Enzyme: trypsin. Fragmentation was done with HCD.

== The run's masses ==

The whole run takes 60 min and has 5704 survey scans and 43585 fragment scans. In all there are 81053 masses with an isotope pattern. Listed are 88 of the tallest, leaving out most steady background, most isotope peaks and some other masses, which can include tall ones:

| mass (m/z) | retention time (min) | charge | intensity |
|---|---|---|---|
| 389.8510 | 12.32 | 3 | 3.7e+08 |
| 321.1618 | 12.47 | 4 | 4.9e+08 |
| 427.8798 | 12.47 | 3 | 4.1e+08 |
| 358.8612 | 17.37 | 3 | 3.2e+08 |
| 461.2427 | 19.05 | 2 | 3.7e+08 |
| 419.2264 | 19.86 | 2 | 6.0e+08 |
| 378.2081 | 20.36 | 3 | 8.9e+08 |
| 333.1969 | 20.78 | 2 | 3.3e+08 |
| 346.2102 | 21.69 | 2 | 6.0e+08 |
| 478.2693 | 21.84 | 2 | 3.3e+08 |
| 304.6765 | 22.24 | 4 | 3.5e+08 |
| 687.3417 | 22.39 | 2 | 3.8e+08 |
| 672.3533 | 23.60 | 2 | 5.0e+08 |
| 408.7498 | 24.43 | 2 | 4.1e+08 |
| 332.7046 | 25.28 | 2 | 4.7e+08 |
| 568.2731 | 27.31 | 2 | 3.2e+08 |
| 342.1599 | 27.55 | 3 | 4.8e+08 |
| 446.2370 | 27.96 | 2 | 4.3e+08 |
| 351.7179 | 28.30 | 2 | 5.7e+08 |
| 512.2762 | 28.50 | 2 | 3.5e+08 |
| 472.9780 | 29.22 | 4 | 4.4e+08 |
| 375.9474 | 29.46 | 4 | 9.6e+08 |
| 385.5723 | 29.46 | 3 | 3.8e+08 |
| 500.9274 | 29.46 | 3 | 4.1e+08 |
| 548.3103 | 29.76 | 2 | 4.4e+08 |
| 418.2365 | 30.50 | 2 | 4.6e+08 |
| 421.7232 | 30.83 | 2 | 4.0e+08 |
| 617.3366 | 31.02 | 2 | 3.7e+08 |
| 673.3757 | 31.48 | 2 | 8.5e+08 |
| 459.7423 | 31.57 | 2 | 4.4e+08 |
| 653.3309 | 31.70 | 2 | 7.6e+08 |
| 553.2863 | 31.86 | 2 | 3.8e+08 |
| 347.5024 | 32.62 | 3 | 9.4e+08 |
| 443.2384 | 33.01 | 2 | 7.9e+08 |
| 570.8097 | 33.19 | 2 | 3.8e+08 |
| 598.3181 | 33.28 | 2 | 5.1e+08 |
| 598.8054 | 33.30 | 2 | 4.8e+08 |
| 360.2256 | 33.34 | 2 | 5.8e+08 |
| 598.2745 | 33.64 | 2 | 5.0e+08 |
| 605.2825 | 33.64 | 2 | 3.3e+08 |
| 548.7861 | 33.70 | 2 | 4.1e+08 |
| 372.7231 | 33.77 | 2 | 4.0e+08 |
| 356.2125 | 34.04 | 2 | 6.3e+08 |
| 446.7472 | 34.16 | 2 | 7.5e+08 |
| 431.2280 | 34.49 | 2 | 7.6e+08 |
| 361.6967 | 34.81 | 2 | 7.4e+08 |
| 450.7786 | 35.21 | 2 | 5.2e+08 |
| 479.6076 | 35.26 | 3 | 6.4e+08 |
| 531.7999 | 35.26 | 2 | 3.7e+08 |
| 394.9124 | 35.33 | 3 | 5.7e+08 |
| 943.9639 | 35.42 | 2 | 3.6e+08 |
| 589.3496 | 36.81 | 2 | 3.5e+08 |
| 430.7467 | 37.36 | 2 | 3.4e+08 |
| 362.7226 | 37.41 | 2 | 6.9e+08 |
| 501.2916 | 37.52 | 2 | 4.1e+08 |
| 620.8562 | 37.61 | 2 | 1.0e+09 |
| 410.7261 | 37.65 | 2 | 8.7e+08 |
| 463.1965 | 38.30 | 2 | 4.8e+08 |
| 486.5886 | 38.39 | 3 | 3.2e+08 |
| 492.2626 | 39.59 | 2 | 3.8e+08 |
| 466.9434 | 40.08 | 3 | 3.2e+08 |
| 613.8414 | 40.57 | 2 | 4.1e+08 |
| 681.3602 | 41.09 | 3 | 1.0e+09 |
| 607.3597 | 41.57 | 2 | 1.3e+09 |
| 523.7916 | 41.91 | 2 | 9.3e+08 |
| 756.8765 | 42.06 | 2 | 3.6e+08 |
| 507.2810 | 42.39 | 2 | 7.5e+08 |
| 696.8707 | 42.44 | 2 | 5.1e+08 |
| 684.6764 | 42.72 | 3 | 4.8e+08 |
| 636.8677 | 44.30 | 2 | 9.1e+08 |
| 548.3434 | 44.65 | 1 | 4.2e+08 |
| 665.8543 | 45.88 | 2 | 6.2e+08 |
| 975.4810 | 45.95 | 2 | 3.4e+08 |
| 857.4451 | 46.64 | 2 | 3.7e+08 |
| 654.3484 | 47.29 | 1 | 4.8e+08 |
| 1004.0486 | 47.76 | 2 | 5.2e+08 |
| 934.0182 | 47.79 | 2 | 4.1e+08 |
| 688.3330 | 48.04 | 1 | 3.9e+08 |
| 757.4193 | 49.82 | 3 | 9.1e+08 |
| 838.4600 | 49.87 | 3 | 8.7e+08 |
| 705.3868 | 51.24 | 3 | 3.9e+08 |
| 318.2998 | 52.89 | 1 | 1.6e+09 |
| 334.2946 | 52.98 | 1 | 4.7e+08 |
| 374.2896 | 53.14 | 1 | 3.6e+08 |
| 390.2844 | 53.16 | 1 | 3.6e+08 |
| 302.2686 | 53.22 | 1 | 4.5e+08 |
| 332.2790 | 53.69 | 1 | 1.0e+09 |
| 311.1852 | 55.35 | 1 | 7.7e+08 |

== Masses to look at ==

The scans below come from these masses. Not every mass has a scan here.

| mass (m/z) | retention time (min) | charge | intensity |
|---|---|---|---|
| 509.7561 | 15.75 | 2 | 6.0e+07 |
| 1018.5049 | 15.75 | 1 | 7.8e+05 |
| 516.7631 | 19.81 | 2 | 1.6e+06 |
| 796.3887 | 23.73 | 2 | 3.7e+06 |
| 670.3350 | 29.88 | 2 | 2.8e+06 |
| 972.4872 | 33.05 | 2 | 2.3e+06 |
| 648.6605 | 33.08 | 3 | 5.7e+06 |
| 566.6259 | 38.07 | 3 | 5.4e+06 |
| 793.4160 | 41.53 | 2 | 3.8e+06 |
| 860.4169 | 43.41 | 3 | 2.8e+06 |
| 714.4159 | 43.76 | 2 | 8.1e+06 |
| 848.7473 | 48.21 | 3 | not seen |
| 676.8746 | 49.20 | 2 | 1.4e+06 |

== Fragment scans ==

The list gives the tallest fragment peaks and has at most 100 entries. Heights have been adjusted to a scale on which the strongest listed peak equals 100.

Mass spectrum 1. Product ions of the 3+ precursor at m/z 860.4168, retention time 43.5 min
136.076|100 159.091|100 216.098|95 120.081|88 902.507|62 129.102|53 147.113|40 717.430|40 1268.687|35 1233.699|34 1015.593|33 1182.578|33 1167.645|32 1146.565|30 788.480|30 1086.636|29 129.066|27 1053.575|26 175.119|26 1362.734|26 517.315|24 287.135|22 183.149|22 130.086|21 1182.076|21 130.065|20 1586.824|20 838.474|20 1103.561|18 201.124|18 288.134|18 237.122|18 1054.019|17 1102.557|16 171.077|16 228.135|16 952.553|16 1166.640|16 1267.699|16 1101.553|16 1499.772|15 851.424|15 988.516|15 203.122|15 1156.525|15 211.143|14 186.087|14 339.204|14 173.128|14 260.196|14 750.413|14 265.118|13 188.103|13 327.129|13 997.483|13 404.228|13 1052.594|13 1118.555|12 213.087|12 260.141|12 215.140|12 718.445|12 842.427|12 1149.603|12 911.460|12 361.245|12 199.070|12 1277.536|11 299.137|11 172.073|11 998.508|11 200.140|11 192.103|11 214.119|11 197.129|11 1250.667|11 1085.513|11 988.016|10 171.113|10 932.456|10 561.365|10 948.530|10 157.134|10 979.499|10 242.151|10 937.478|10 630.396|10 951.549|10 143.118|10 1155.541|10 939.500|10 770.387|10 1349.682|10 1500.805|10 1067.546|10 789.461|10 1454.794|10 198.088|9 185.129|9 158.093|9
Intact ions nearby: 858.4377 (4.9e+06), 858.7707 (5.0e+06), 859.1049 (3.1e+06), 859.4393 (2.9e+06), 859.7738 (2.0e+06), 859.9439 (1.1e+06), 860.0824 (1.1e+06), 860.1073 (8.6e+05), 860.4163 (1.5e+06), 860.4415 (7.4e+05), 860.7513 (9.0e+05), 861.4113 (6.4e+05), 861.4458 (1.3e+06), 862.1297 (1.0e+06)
Fragment matches: imm W at 159.091, b2 at 216.098, imm F at 120.081, y8 at 902.507, y6 at 717.430, y11 at 1233.699, y9 at 1015.593, y21^2 M+1 at 1182.578, y20^2 at 1146.565, y10 at 1086.636, y1 at 175.119, y12 at 1362.734, y4 at 517.315, b3 at 287.135, y21^2 at 1182.076, y14 at 1586.824, y13 at 1499.772, y17^2 M+1 at 988.516, y13^2 at 750.413, a2 at 188.103, b4-17 at 327.129, y3 at 404.228, b2-17 at 199.070, y17^2 at 988.016, y17-17^2 at 979.499, y16^2 at 937.478, y5 at 630.396, b2-18 at 198.088, y1-17 at 158.093
Likeliest peptide: TNAGEMTTWSHEFAINASIIQTR as its M+1 isotope 0.99

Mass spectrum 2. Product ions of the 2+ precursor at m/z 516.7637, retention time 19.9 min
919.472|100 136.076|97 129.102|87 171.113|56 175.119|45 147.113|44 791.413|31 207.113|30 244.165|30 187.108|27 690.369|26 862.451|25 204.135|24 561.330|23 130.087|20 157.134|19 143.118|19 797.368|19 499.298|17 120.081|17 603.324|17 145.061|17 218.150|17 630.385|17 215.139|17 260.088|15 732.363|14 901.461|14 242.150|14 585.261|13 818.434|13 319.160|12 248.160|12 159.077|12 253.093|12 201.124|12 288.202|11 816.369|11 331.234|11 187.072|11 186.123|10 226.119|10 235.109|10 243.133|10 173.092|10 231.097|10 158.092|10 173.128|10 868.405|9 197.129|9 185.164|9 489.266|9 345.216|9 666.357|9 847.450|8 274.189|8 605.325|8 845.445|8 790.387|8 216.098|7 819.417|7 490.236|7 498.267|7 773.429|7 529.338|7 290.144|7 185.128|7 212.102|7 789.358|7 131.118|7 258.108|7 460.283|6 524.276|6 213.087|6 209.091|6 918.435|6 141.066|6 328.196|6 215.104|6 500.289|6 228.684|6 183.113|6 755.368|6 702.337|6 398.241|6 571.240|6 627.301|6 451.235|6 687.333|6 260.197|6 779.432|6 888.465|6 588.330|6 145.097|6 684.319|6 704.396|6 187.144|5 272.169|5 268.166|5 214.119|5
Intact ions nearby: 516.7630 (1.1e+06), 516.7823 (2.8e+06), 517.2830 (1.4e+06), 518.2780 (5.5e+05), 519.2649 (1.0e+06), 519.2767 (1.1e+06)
Fragment matches: y1-18 at 129.102, y1 at 147.113, y2 at 244.165, y1-17 at 130.087, b2 at 145.061, y6 at 630.385, b3 at 260.088, b9-18 at 868.405, y3 at 345.216, y7 at 773.429, y5 at 529.338, b8 at 789.358, y4-18 at 398.241, y8 at 888.465
Likeliest peptide: SGDE(me)TIATPK 0.40

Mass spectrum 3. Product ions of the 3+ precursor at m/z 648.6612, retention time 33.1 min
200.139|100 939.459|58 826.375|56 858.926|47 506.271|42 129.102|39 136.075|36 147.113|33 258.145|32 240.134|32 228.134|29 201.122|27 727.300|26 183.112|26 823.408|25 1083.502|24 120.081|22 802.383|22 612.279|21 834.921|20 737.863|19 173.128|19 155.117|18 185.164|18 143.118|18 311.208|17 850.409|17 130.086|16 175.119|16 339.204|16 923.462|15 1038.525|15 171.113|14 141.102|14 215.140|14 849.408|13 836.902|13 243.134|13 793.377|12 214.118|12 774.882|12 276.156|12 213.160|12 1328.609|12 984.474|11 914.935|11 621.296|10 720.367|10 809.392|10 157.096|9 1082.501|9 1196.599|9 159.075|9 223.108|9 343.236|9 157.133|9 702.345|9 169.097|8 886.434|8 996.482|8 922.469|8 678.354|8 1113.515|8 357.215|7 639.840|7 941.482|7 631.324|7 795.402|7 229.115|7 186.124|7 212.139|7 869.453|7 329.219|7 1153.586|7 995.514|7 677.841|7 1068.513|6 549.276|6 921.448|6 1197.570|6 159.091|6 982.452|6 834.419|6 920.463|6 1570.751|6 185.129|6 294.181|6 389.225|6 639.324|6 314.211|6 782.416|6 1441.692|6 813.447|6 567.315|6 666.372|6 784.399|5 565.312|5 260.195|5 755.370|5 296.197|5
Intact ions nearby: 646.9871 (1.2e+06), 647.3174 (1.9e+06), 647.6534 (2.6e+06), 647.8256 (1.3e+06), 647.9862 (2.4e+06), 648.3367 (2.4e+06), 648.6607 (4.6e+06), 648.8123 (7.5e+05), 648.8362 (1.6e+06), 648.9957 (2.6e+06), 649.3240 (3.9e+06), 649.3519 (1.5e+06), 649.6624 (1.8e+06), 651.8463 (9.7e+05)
Fragment matches: a2 at 200.139, y14^2 at 858.926, y1-18 at 129.102, imm Y at 136.075, y1 at 147.113, y2-18 at 258.145, b2 at 228.134, y13^2 at 802.383, b14^2 at 834.921, y12^2 at 737.863, y14-17^2 at 850.409, y1-17 at 130.086, y13-18^2 at 793.377, y2 at 276.156, y11^2 at 702.345, y9 at 1153.586
Likeliest peptide: NILEASYNTRYETIEK 0.90

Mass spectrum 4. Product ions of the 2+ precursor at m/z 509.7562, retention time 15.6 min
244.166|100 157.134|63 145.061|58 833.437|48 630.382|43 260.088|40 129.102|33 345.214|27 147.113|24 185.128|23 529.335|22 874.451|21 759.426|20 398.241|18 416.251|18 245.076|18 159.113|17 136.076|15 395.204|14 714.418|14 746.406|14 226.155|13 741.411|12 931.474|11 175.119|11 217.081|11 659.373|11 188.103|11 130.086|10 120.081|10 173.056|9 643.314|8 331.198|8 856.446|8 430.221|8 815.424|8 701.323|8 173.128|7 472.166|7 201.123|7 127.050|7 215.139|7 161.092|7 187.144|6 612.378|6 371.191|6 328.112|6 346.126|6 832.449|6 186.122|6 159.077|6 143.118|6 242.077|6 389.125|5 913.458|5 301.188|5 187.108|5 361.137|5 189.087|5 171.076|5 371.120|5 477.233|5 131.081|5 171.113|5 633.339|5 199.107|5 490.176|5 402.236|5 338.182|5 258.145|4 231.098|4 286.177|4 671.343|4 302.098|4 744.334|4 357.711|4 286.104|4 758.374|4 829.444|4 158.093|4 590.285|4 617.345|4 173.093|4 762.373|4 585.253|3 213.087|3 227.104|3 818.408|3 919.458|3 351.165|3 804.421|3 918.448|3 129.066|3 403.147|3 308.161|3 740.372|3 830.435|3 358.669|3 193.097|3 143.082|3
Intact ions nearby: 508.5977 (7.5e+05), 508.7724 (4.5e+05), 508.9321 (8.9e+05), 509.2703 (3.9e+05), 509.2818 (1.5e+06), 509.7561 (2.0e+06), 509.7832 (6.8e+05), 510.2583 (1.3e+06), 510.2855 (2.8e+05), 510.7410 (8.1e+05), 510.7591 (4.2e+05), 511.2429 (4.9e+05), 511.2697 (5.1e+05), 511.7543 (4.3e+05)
Fragment matches: y2 at 244.166, internal-IA-28 at 157.134, b2 at 145.061, y6 at 630.382, b3 at 260.088, y1-18 at 129.102, y3 at 345.214, y1 at 147.113, internal-IA at 185.128, y5 at 529.335, y8 at 874.451, y7 at 759.426, y4-18 at 398.241, y4 at 416.251, internal-DE at 245.076, y2-18 at 226.155, y7-18 at 741.411, y9 at 931.474, internal-DE-28 at 217.081, y1-17 at 130.086, internal-GD at 173.056, y8-18 at 856.446, b5-18 at 472.166, b2-18 at 127.050, internal-TI at 215.139, internal-TI-28 at 187.144, internal-DET-18 at 328.112, internal-DET at 346.126, b3-18 at 242.077, y9-18 at 913.458, b4-18 at 371.120, internal-TP-28 at 171.113, internal-TP at 199.107, b5 at 490.176, internal-ET at 231.098, internal-TIA at 286.177, internal-GDE at 302.098, internal-AT at 173.093, b6-18 at 585.253, internal-ET-18 at 213.087, internal-GDET at 403.147
Likeliest peptide: SGDETIATPK 0.99

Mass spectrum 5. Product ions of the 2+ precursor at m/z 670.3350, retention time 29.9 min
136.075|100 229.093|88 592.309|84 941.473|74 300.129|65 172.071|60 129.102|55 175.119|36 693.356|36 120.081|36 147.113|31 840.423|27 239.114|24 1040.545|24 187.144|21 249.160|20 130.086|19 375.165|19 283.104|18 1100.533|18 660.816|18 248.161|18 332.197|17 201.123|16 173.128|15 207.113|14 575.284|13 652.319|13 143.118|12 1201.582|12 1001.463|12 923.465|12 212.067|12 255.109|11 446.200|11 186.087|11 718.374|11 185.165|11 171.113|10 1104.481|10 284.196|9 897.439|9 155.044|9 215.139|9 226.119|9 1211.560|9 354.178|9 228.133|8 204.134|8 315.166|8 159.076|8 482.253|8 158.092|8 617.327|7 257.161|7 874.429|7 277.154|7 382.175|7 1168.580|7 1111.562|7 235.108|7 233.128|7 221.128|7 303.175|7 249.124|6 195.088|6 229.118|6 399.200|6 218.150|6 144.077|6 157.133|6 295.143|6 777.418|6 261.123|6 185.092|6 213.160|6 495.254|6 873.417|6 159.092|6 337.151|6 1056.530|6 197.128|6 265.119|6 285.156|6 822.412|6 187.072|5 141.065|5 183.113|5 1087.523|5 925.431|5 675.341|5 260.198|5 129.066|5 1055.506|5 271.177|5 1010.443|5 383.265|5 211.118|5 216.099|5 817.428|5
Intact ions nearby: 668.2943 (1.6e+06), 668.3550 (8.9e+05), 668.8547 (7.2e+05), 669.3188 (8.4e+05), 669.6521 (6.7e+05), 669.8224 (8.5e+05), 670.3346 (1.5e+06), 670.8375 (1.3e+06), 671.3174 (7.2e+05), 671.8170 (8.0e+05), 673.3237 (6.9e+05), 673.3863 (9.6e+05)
Fragment matches: imm Y at 136.075, b3 at 229.093, y5 at 592.309, y8 at 941.473, b4 at 300.129, b2 at 172.071, y1-18 at 129.102, y6 at 693.356, imm F at 120.081, y1 at 147.113, y7 at 840.423, y9 at 1040.545, y1-17 at 130.086, internal-PYN at 375.165, b4-17 at 283.104, y3 at 332.197, y2-17 at 201.123, y5-17 at 575.284, internal-AV-28 at 143.118, y8-18 at 923.465, b3-17 at 212.067, internal-PYNA at 446.200, internal-NA at 186.087, internal-AV at 171.113, b2-17 at 155.044, internal-GAV at 228.133, y3-17 at 315.166, internal-NA-28 at 158.092, b5-17 at 382.175, internal-PY-28 at 233.128, internal-TF-28 at 221.128, internal-TF at 249.124, b5 at 399.200, y2 at 218.150, a2 at 144.077, internal-PY at 261.123, y4 at 495.254, internal-GGAV at 285.156, y7-18 at 822.412, y6-18 at 675.341, internal-GA at 129.066
Likeliest peptide: NGGAVTFTPYNAK 0.99

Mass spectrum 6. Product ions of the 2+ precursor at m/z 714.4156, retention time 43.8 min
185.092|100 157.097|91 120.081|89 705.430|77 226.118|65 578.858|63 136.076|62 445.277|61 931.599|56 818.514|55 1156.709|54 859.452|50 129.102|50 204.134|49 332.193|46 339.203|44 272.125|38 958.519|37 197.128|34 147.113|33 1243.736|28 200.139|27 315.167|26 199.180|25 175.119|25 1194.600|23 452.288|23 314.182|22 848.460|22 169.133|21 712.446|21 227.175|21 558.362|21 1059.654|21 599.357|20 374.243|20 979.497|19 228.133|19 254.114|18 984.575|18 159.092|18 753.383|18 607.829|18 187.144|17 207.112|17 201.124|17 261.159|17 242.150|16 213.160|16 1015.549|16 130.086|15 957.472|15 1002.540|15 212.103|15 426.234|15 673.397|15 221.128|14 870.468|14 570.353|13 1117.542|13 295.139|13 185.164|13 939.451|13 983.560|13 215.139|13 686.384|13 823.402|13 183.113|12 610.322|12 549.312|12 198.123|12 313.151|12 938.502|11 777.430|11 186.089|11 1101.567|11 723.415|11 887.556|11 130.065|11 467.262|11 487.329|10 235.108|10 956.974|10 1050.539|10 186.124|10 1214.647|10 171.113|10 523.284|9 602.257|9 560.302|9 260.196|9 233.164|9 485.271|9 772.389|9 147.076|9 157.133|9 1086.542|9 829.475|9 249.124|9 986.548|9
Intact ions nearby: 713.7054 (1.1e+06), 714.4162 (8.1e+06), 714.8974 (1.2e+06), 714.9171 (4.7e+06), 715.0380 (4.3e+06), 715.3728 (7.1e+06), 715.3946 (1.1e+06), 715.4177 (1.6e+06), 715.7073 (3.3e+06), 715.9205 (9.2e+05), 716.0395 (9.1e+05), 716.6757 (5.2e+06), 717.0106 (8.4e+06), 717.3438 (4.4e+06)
Fragment matches: b2 at 185.092, a2 at 157.097, imm F at 120.081, y6 at 705.430, internal-PQ at 226.118, y10^2 at 578.858, y4 at 445.277, y8 at 931.599, y7 at 818.514, y10 at 1156.709, y1-18 at 129.102, y2 at 204.134, y3 at 332.193, internal-PQL at 339.203, b3 at 272.125, y1 at 147.113, y11 at 1243.736, y3-17 at 315.167, internal-LI-28 at 199.180, internal-PQLI at 452.288, y3-18 at 314.182, internal-LI at 227.175, y5 at 558.362, y9 at 1059.654, internal-PQLIF at 599.357, internal-LIF at 374.243, b3-18 at 254.114, internal-IF at 261.159, internal-QL at 242.150, y1-17 at 130.086, internal-SPQL at 426.234, b8 at 870.468, internal-SPQ-18 at 295.139, b9 at 983.560, b6 at 610.322, internal-PQ-28 at 198.123, internal-SPQ at 313.151, internal-QG at 186.089, internal-LIFI at 487.329, y2-18 at 186.124, internal-PSPQL at 523.284, internal-IF-28 at 233.164
Likeliest peptide: SPSPQLIFIIQGK 0.99

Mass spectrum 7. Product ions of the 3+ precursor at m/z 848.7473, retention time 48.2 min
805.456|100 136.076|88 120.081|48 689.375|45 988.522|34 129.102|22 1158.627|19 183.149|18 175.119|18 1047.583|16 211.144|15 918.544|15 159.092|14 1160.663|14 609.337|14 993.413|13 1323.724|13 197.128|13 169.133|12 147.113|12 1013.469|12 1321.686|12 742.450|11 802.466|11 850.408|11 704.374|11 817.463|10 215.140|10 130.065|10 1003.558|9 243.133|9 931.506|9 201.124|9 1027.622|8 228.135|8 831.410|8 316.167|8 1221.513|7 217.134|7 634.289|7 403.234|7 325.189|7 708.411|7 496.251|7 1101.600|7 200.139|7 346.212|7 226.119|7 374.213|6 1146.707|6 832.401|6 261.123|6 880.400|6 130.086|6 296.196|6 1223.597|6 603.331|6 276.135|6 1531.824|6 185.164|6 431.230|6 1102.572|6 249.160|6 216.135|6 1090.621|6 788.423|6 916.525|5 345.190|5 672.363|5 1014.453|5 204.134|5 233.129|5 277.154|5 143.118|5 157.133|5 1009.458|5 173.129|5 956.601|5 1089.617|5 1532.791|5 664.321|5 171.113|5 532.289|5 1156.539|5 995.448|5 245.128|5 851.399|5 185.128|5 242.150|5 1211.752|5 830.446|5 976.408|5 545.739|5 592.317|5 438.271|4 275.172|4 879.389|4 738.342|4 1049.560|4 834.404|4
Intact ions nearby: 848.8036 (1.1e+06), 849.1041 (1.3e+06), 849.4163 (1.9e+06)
Fragment matches: y7 at 805.456, imm Y at 136.076, y1 at 175.119, y9 at 1047.583, y8 at 918.544, y10 at 1160.663, y5 at 609.337, b9 at 993.413, y11 at 1323.724, b11 at 1221.513, internal-PMYLE at 634.289, y7^2 at 403.234, y6 at 708.411, y4 at 496.251, y7-17 at 788.423, b9-17 at 976.408, y5-17 at 592.317, b8 at 879.389
Likeliest peptide: EGDYELTANPMYLEIPVLASYR 0.99

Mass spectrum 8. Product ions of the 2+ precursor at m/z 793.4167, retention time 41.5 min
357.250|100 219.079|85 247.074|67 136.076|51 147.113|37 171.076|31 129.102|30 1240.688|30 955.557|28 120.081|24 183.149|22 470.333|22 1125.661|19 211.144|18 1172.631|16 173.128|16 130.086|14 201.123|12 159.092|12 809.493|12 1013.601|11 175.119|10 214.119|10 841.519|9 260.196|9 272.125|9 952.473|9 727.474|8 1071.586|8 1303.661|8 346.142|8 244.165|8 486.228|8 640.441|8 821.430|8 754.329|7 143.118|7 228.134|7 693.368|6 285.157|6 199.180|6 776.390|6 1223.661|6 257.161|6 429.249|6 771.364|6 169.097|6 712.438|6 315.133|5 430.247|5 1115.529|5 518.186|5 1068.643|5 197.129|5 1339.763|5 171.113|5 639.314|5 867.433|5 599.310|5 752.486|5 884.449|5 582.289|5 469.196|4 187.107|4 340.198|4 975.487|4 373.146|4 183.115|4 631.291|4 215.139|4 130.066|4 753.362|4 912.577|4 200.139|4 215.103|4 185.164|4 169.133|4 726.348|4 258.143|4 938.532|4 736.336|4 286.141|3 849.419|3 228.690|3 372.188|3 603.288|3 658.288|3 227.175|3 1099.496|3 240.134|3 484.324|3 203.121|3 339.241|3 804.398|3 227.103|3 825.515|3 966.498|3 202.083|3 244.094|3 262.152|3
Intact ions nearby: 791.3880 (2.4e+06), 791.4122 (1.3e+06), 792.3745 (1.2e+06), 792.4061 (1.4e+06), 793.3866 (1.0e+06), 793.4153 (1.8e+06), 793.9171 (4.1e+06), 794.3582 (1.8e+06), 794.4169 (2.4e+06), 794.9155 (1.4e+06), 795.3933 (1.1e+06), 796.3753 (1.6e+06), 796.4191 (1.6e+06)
Fragment matches: y3 at 357.250, a2 at 219.079, b2 at 247.074, y1 at 147.113, y1-18 at 129.102, y12 at 1240.688, y9 at 955.557, internal-IP-28 at 183.149, y4 at 470.333, y11 at 1125.661, internal-IP at 211.144, y1-17 at 130.086, y8 at 841.519, y2 at 260.196, internal-VDG at 272.125, y7 at 727.474, b3 at 346.142, y6 at 640.441, internal-GL-28 at 143.118, internal-LN at 228.134, internal-GLN at 285.157, internal-II-28 at 199.180, y12-17 at 1223.661, b5 at 518.186, y10 at 1068.643, y13 at 1339.763, internal-GL at 171.113, internal-VD-28 at 187.107, internal-NNSG at 373.146, internal-LN-28 at 200.139, internal-VD at 215.103, internal-SGI at 258.143, y9-17 at 938.532, internal-DGL at 286.141, internal-NSGI at 372.188, internal-II at 227.175, internal-SGI-18 at 240.134, y3-18 at 339.241, internal-NS at 202.083
Likeliest peptide: DMVDGLNNSGIIPIK 0.99

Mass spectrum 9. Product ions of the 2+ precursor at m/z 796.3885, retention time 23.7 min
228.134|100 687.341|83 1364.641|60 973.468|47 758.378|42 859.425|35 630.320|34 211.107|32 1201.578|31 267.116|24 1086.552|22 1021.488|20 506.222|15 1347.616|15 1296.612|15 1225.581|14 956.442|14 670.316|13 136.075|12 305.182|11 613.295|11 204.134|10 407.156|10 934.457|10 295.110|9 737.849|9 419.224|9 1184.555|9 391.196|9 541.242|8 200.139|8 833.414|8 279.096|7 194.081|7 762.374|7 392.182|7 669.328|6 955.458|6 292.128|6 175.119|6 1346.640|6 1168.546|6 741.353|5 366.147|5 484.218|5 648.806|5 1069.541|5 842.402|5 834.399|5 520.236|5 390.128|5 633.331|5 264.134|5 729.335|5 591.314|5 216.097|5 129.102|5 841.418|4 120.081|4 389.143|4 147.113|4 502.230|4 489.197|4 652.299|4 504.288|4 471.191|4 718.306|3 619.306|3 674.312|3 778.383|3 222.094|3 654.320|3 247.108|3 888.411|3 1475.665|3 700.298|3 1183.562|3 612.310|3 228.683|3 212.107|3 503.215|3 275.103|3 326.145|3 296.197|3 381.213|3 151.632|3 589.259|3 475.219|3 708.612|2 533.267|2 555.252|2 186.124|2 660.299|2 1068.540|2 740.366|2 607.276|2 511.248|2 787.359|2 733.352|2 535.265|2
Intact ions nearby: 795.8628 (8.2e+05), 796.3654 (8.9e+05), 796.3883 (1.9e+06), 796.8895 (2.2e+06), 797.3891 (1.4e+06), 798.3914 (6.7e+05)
Fragment matches: b2 at 228.134, y7 at 687.341, y13 at 1364.641, y10 at 973.468, y8 at 758.378, y9 at 859.425, y6 at 630.320, b2-17 at 211.107, y12 at 1201.578, y11 at 1086.552, b4 at 506.222, y13-17 at 1347.616, y10-17 at 956.442, y7-17 at 670.316, imm Y at 136.075, y3 at 305.182, y6-17 at 613.295, y2 at 204.134, internal-QYD at 407.156, y14-18^2 at 737.849, y4 at 419.224, y12-17 at 1184.555, b3 at 391.196, a2 at 200.139, internal-YD at 279.096, internal-YDL at 392.182, y7-18 at 669.328, y10-18 at 955.458, internal-QY at 292.128, y13-18 at 1346.640, y8-17 at 741.353, y9-17 at 842.402, b7 at 834.399, internal-QYDL at 520.236, internal-QY-28 at 264.134, a5 at 591.314, internal-NT at 216.097, y1-18 at 129.102, y9-18 at 841.418, y1 at 147.113, b4-17 at 489.197, b5 at 619.306, y13-17^2 at 674.312, b8-17 at 888.411, y14-17 at 1475.665, y12-18 at 1183.562, y6-18 at 612.310, internal-PNN at 326.145, y5 at 533.267, y2-18 at 186.124, y11-18 at 1068.540, y8-18 at 740.366, b6 at 733.352, y11-17^2 at 535.265
Likeliest peptide: VQYDLNTAGPNNTGK 0.99

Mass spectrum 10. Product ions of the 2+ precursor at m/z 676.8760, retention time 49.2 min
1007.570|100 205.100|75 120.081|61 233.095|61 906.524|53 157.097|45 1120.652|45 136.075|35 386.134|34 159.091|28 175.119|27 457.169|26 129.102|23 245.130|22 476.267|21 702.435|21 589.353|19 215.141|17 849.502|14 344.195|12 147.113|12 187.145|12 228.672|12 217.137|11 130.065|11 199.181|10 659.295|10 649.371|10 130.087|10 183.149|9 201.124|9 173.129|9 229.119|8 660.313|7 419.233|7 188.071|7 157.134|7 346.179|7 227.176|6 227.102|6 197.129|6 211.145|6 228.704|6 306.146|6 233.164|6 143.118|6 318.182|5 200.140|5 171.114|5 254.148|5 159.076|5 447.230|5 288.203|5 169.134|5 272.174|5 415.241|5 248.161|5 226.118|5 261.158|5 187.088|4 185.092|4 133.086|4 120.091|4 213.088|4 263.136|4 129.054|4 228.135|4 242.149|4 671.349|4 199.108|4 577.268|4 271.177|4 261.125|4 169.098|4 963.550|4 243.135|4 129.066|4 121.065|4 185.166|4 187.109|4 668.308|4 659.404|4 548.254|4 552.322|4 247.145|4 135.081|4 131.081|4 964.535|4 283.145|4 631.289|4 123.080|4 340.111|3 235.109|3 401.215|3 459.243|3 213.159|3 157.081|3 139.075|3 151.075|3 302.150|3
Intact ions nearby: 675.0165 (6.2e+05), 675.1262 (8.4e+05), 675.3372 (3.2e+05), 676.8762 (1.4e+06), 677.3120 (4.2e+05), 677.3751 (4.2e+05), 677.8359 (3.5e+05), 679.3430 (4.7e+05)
Fragment matches: y9 at 1007.570, a2 at 205.100, imm F at 120.081, b2 at 233.095, y8 at 906.524, y10 at 1120.652, y1 at 175.119, internal-MI at 245.130, y4 at 476.267, y6 at 702.435, y5 at 589.353, internal-IT at 215.141, y7 at 849.502, internal-IT-28 at 187.145, internal-MI-28 at 217.137, internal-LI-28 at 199.181, a4 at 419.233, b3 at 346.179, internal-LI at 227.176, internal-IT-18 at 197.129, internal-TGF at 306.146, internal-FL-28 at 233.164, internal-IG-28 at 143.118, a3 at 318.182, internal-IG at 171.114, internal-TG at 159.076, b4 at 447.230, y2 at 288.203, internal-FL at 261.158, y2-17 at 271.177, y10-17^2 at 552.322, internal-TG-28 at 131.081, y4-17 at 459.243
Likeliest peptide: TMITGFLIGMLR 0.99

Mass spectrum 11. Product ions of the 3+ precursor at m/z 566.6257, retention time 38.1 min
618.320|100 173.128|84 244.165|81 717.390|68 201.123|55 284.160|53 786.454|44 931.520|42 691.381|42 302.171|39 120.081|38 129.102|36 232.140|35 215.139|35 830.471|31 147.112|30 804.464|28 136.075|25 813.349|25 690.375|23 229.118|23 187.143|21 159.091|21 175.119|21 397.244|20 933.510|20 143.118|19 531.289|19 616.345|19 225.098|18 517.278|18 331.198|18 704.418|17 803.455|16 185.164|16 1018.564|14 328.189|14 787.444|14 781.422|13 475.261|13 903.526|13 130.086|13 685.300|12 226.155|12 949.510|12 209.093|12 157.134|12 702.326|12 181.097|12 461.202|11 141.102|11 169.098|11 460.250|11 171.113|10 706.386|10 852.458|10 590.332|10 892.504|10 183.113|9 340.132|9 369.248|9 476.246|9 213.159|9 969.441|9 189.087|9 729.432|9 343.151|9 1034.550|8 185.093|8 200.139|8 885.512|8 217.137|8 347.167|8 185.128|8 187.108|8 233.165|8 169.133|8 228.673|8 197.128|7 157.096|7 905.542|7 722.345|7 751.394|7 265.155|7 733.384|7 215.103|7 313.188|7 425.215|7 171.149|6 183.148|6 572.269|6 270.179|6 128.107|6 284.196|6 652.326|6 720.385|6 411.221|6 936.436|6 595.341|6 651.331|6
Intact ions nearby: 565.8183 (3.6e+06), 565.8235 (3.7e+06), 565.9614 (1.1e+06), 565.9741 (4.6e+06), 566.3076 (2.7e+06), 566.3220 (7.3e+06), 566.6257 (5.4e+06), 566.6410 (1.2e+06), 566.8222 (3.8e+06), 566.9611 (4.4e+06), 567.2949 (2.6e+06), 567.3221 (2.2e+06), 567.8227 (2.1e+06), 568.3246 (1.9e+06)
Fragment matches: y2 at 244.165, y7 at 786.454, imm F at 120.081, y1-18 at 129.102, y1 at 147.112, b7 at 813.349, imm W at 159.091, y5 at 616.345, b2 at 225.098, y4 at 517.278, y3 at 331.198, y1-17 at 130.086, b6 at 685.300, y2-18 at 226.155, internal-PTFD at 461.202, internal-VGIV at 369.248, b9 at 969.441, y6 at 729.432, b6^2 at 343.151, y8 at 885.512, y3-18^2 at 157.096, y3-18 at 313.188, internal-VGI at 270.179
Likeliest peptide: SHPTFDQVGIVWSPK 0.99

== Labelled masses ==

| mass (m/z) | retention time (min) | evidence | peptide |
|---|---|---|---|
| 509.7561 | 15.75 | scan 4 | SGDETIATPK |
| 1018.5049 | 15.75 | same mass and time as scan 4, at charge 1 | SGDETIATPK |
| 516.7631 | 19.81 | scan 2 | SGDE(me)TIATPK (only a guess) |
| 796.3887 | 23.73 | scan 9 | VQYDLNTAGPNNTGK |
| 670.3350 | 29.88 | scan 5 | NGGAVTFTPYNAK |
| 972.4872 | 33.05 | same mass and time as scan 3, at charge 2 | NILEASYNTRYETIEK |
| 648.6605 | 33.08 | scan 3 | NILEASYNTRYETIEK |
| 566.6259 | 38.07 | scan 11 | SHPTFDQVGIVWSPK |
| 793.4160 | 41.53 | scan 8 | DMVDGLNNSGIIPIK |
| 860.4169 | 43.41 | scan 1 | TNAGEMTTWSHEFAINASIIQTR as its M+1 isotope |
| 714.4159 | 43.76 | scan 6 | SPSPQLIFIIQGK |
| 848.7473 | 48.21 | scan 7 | EGDYELTANPMYLEIPVLASYR |
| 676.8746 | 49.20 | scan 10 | TMITGFLIGMLR |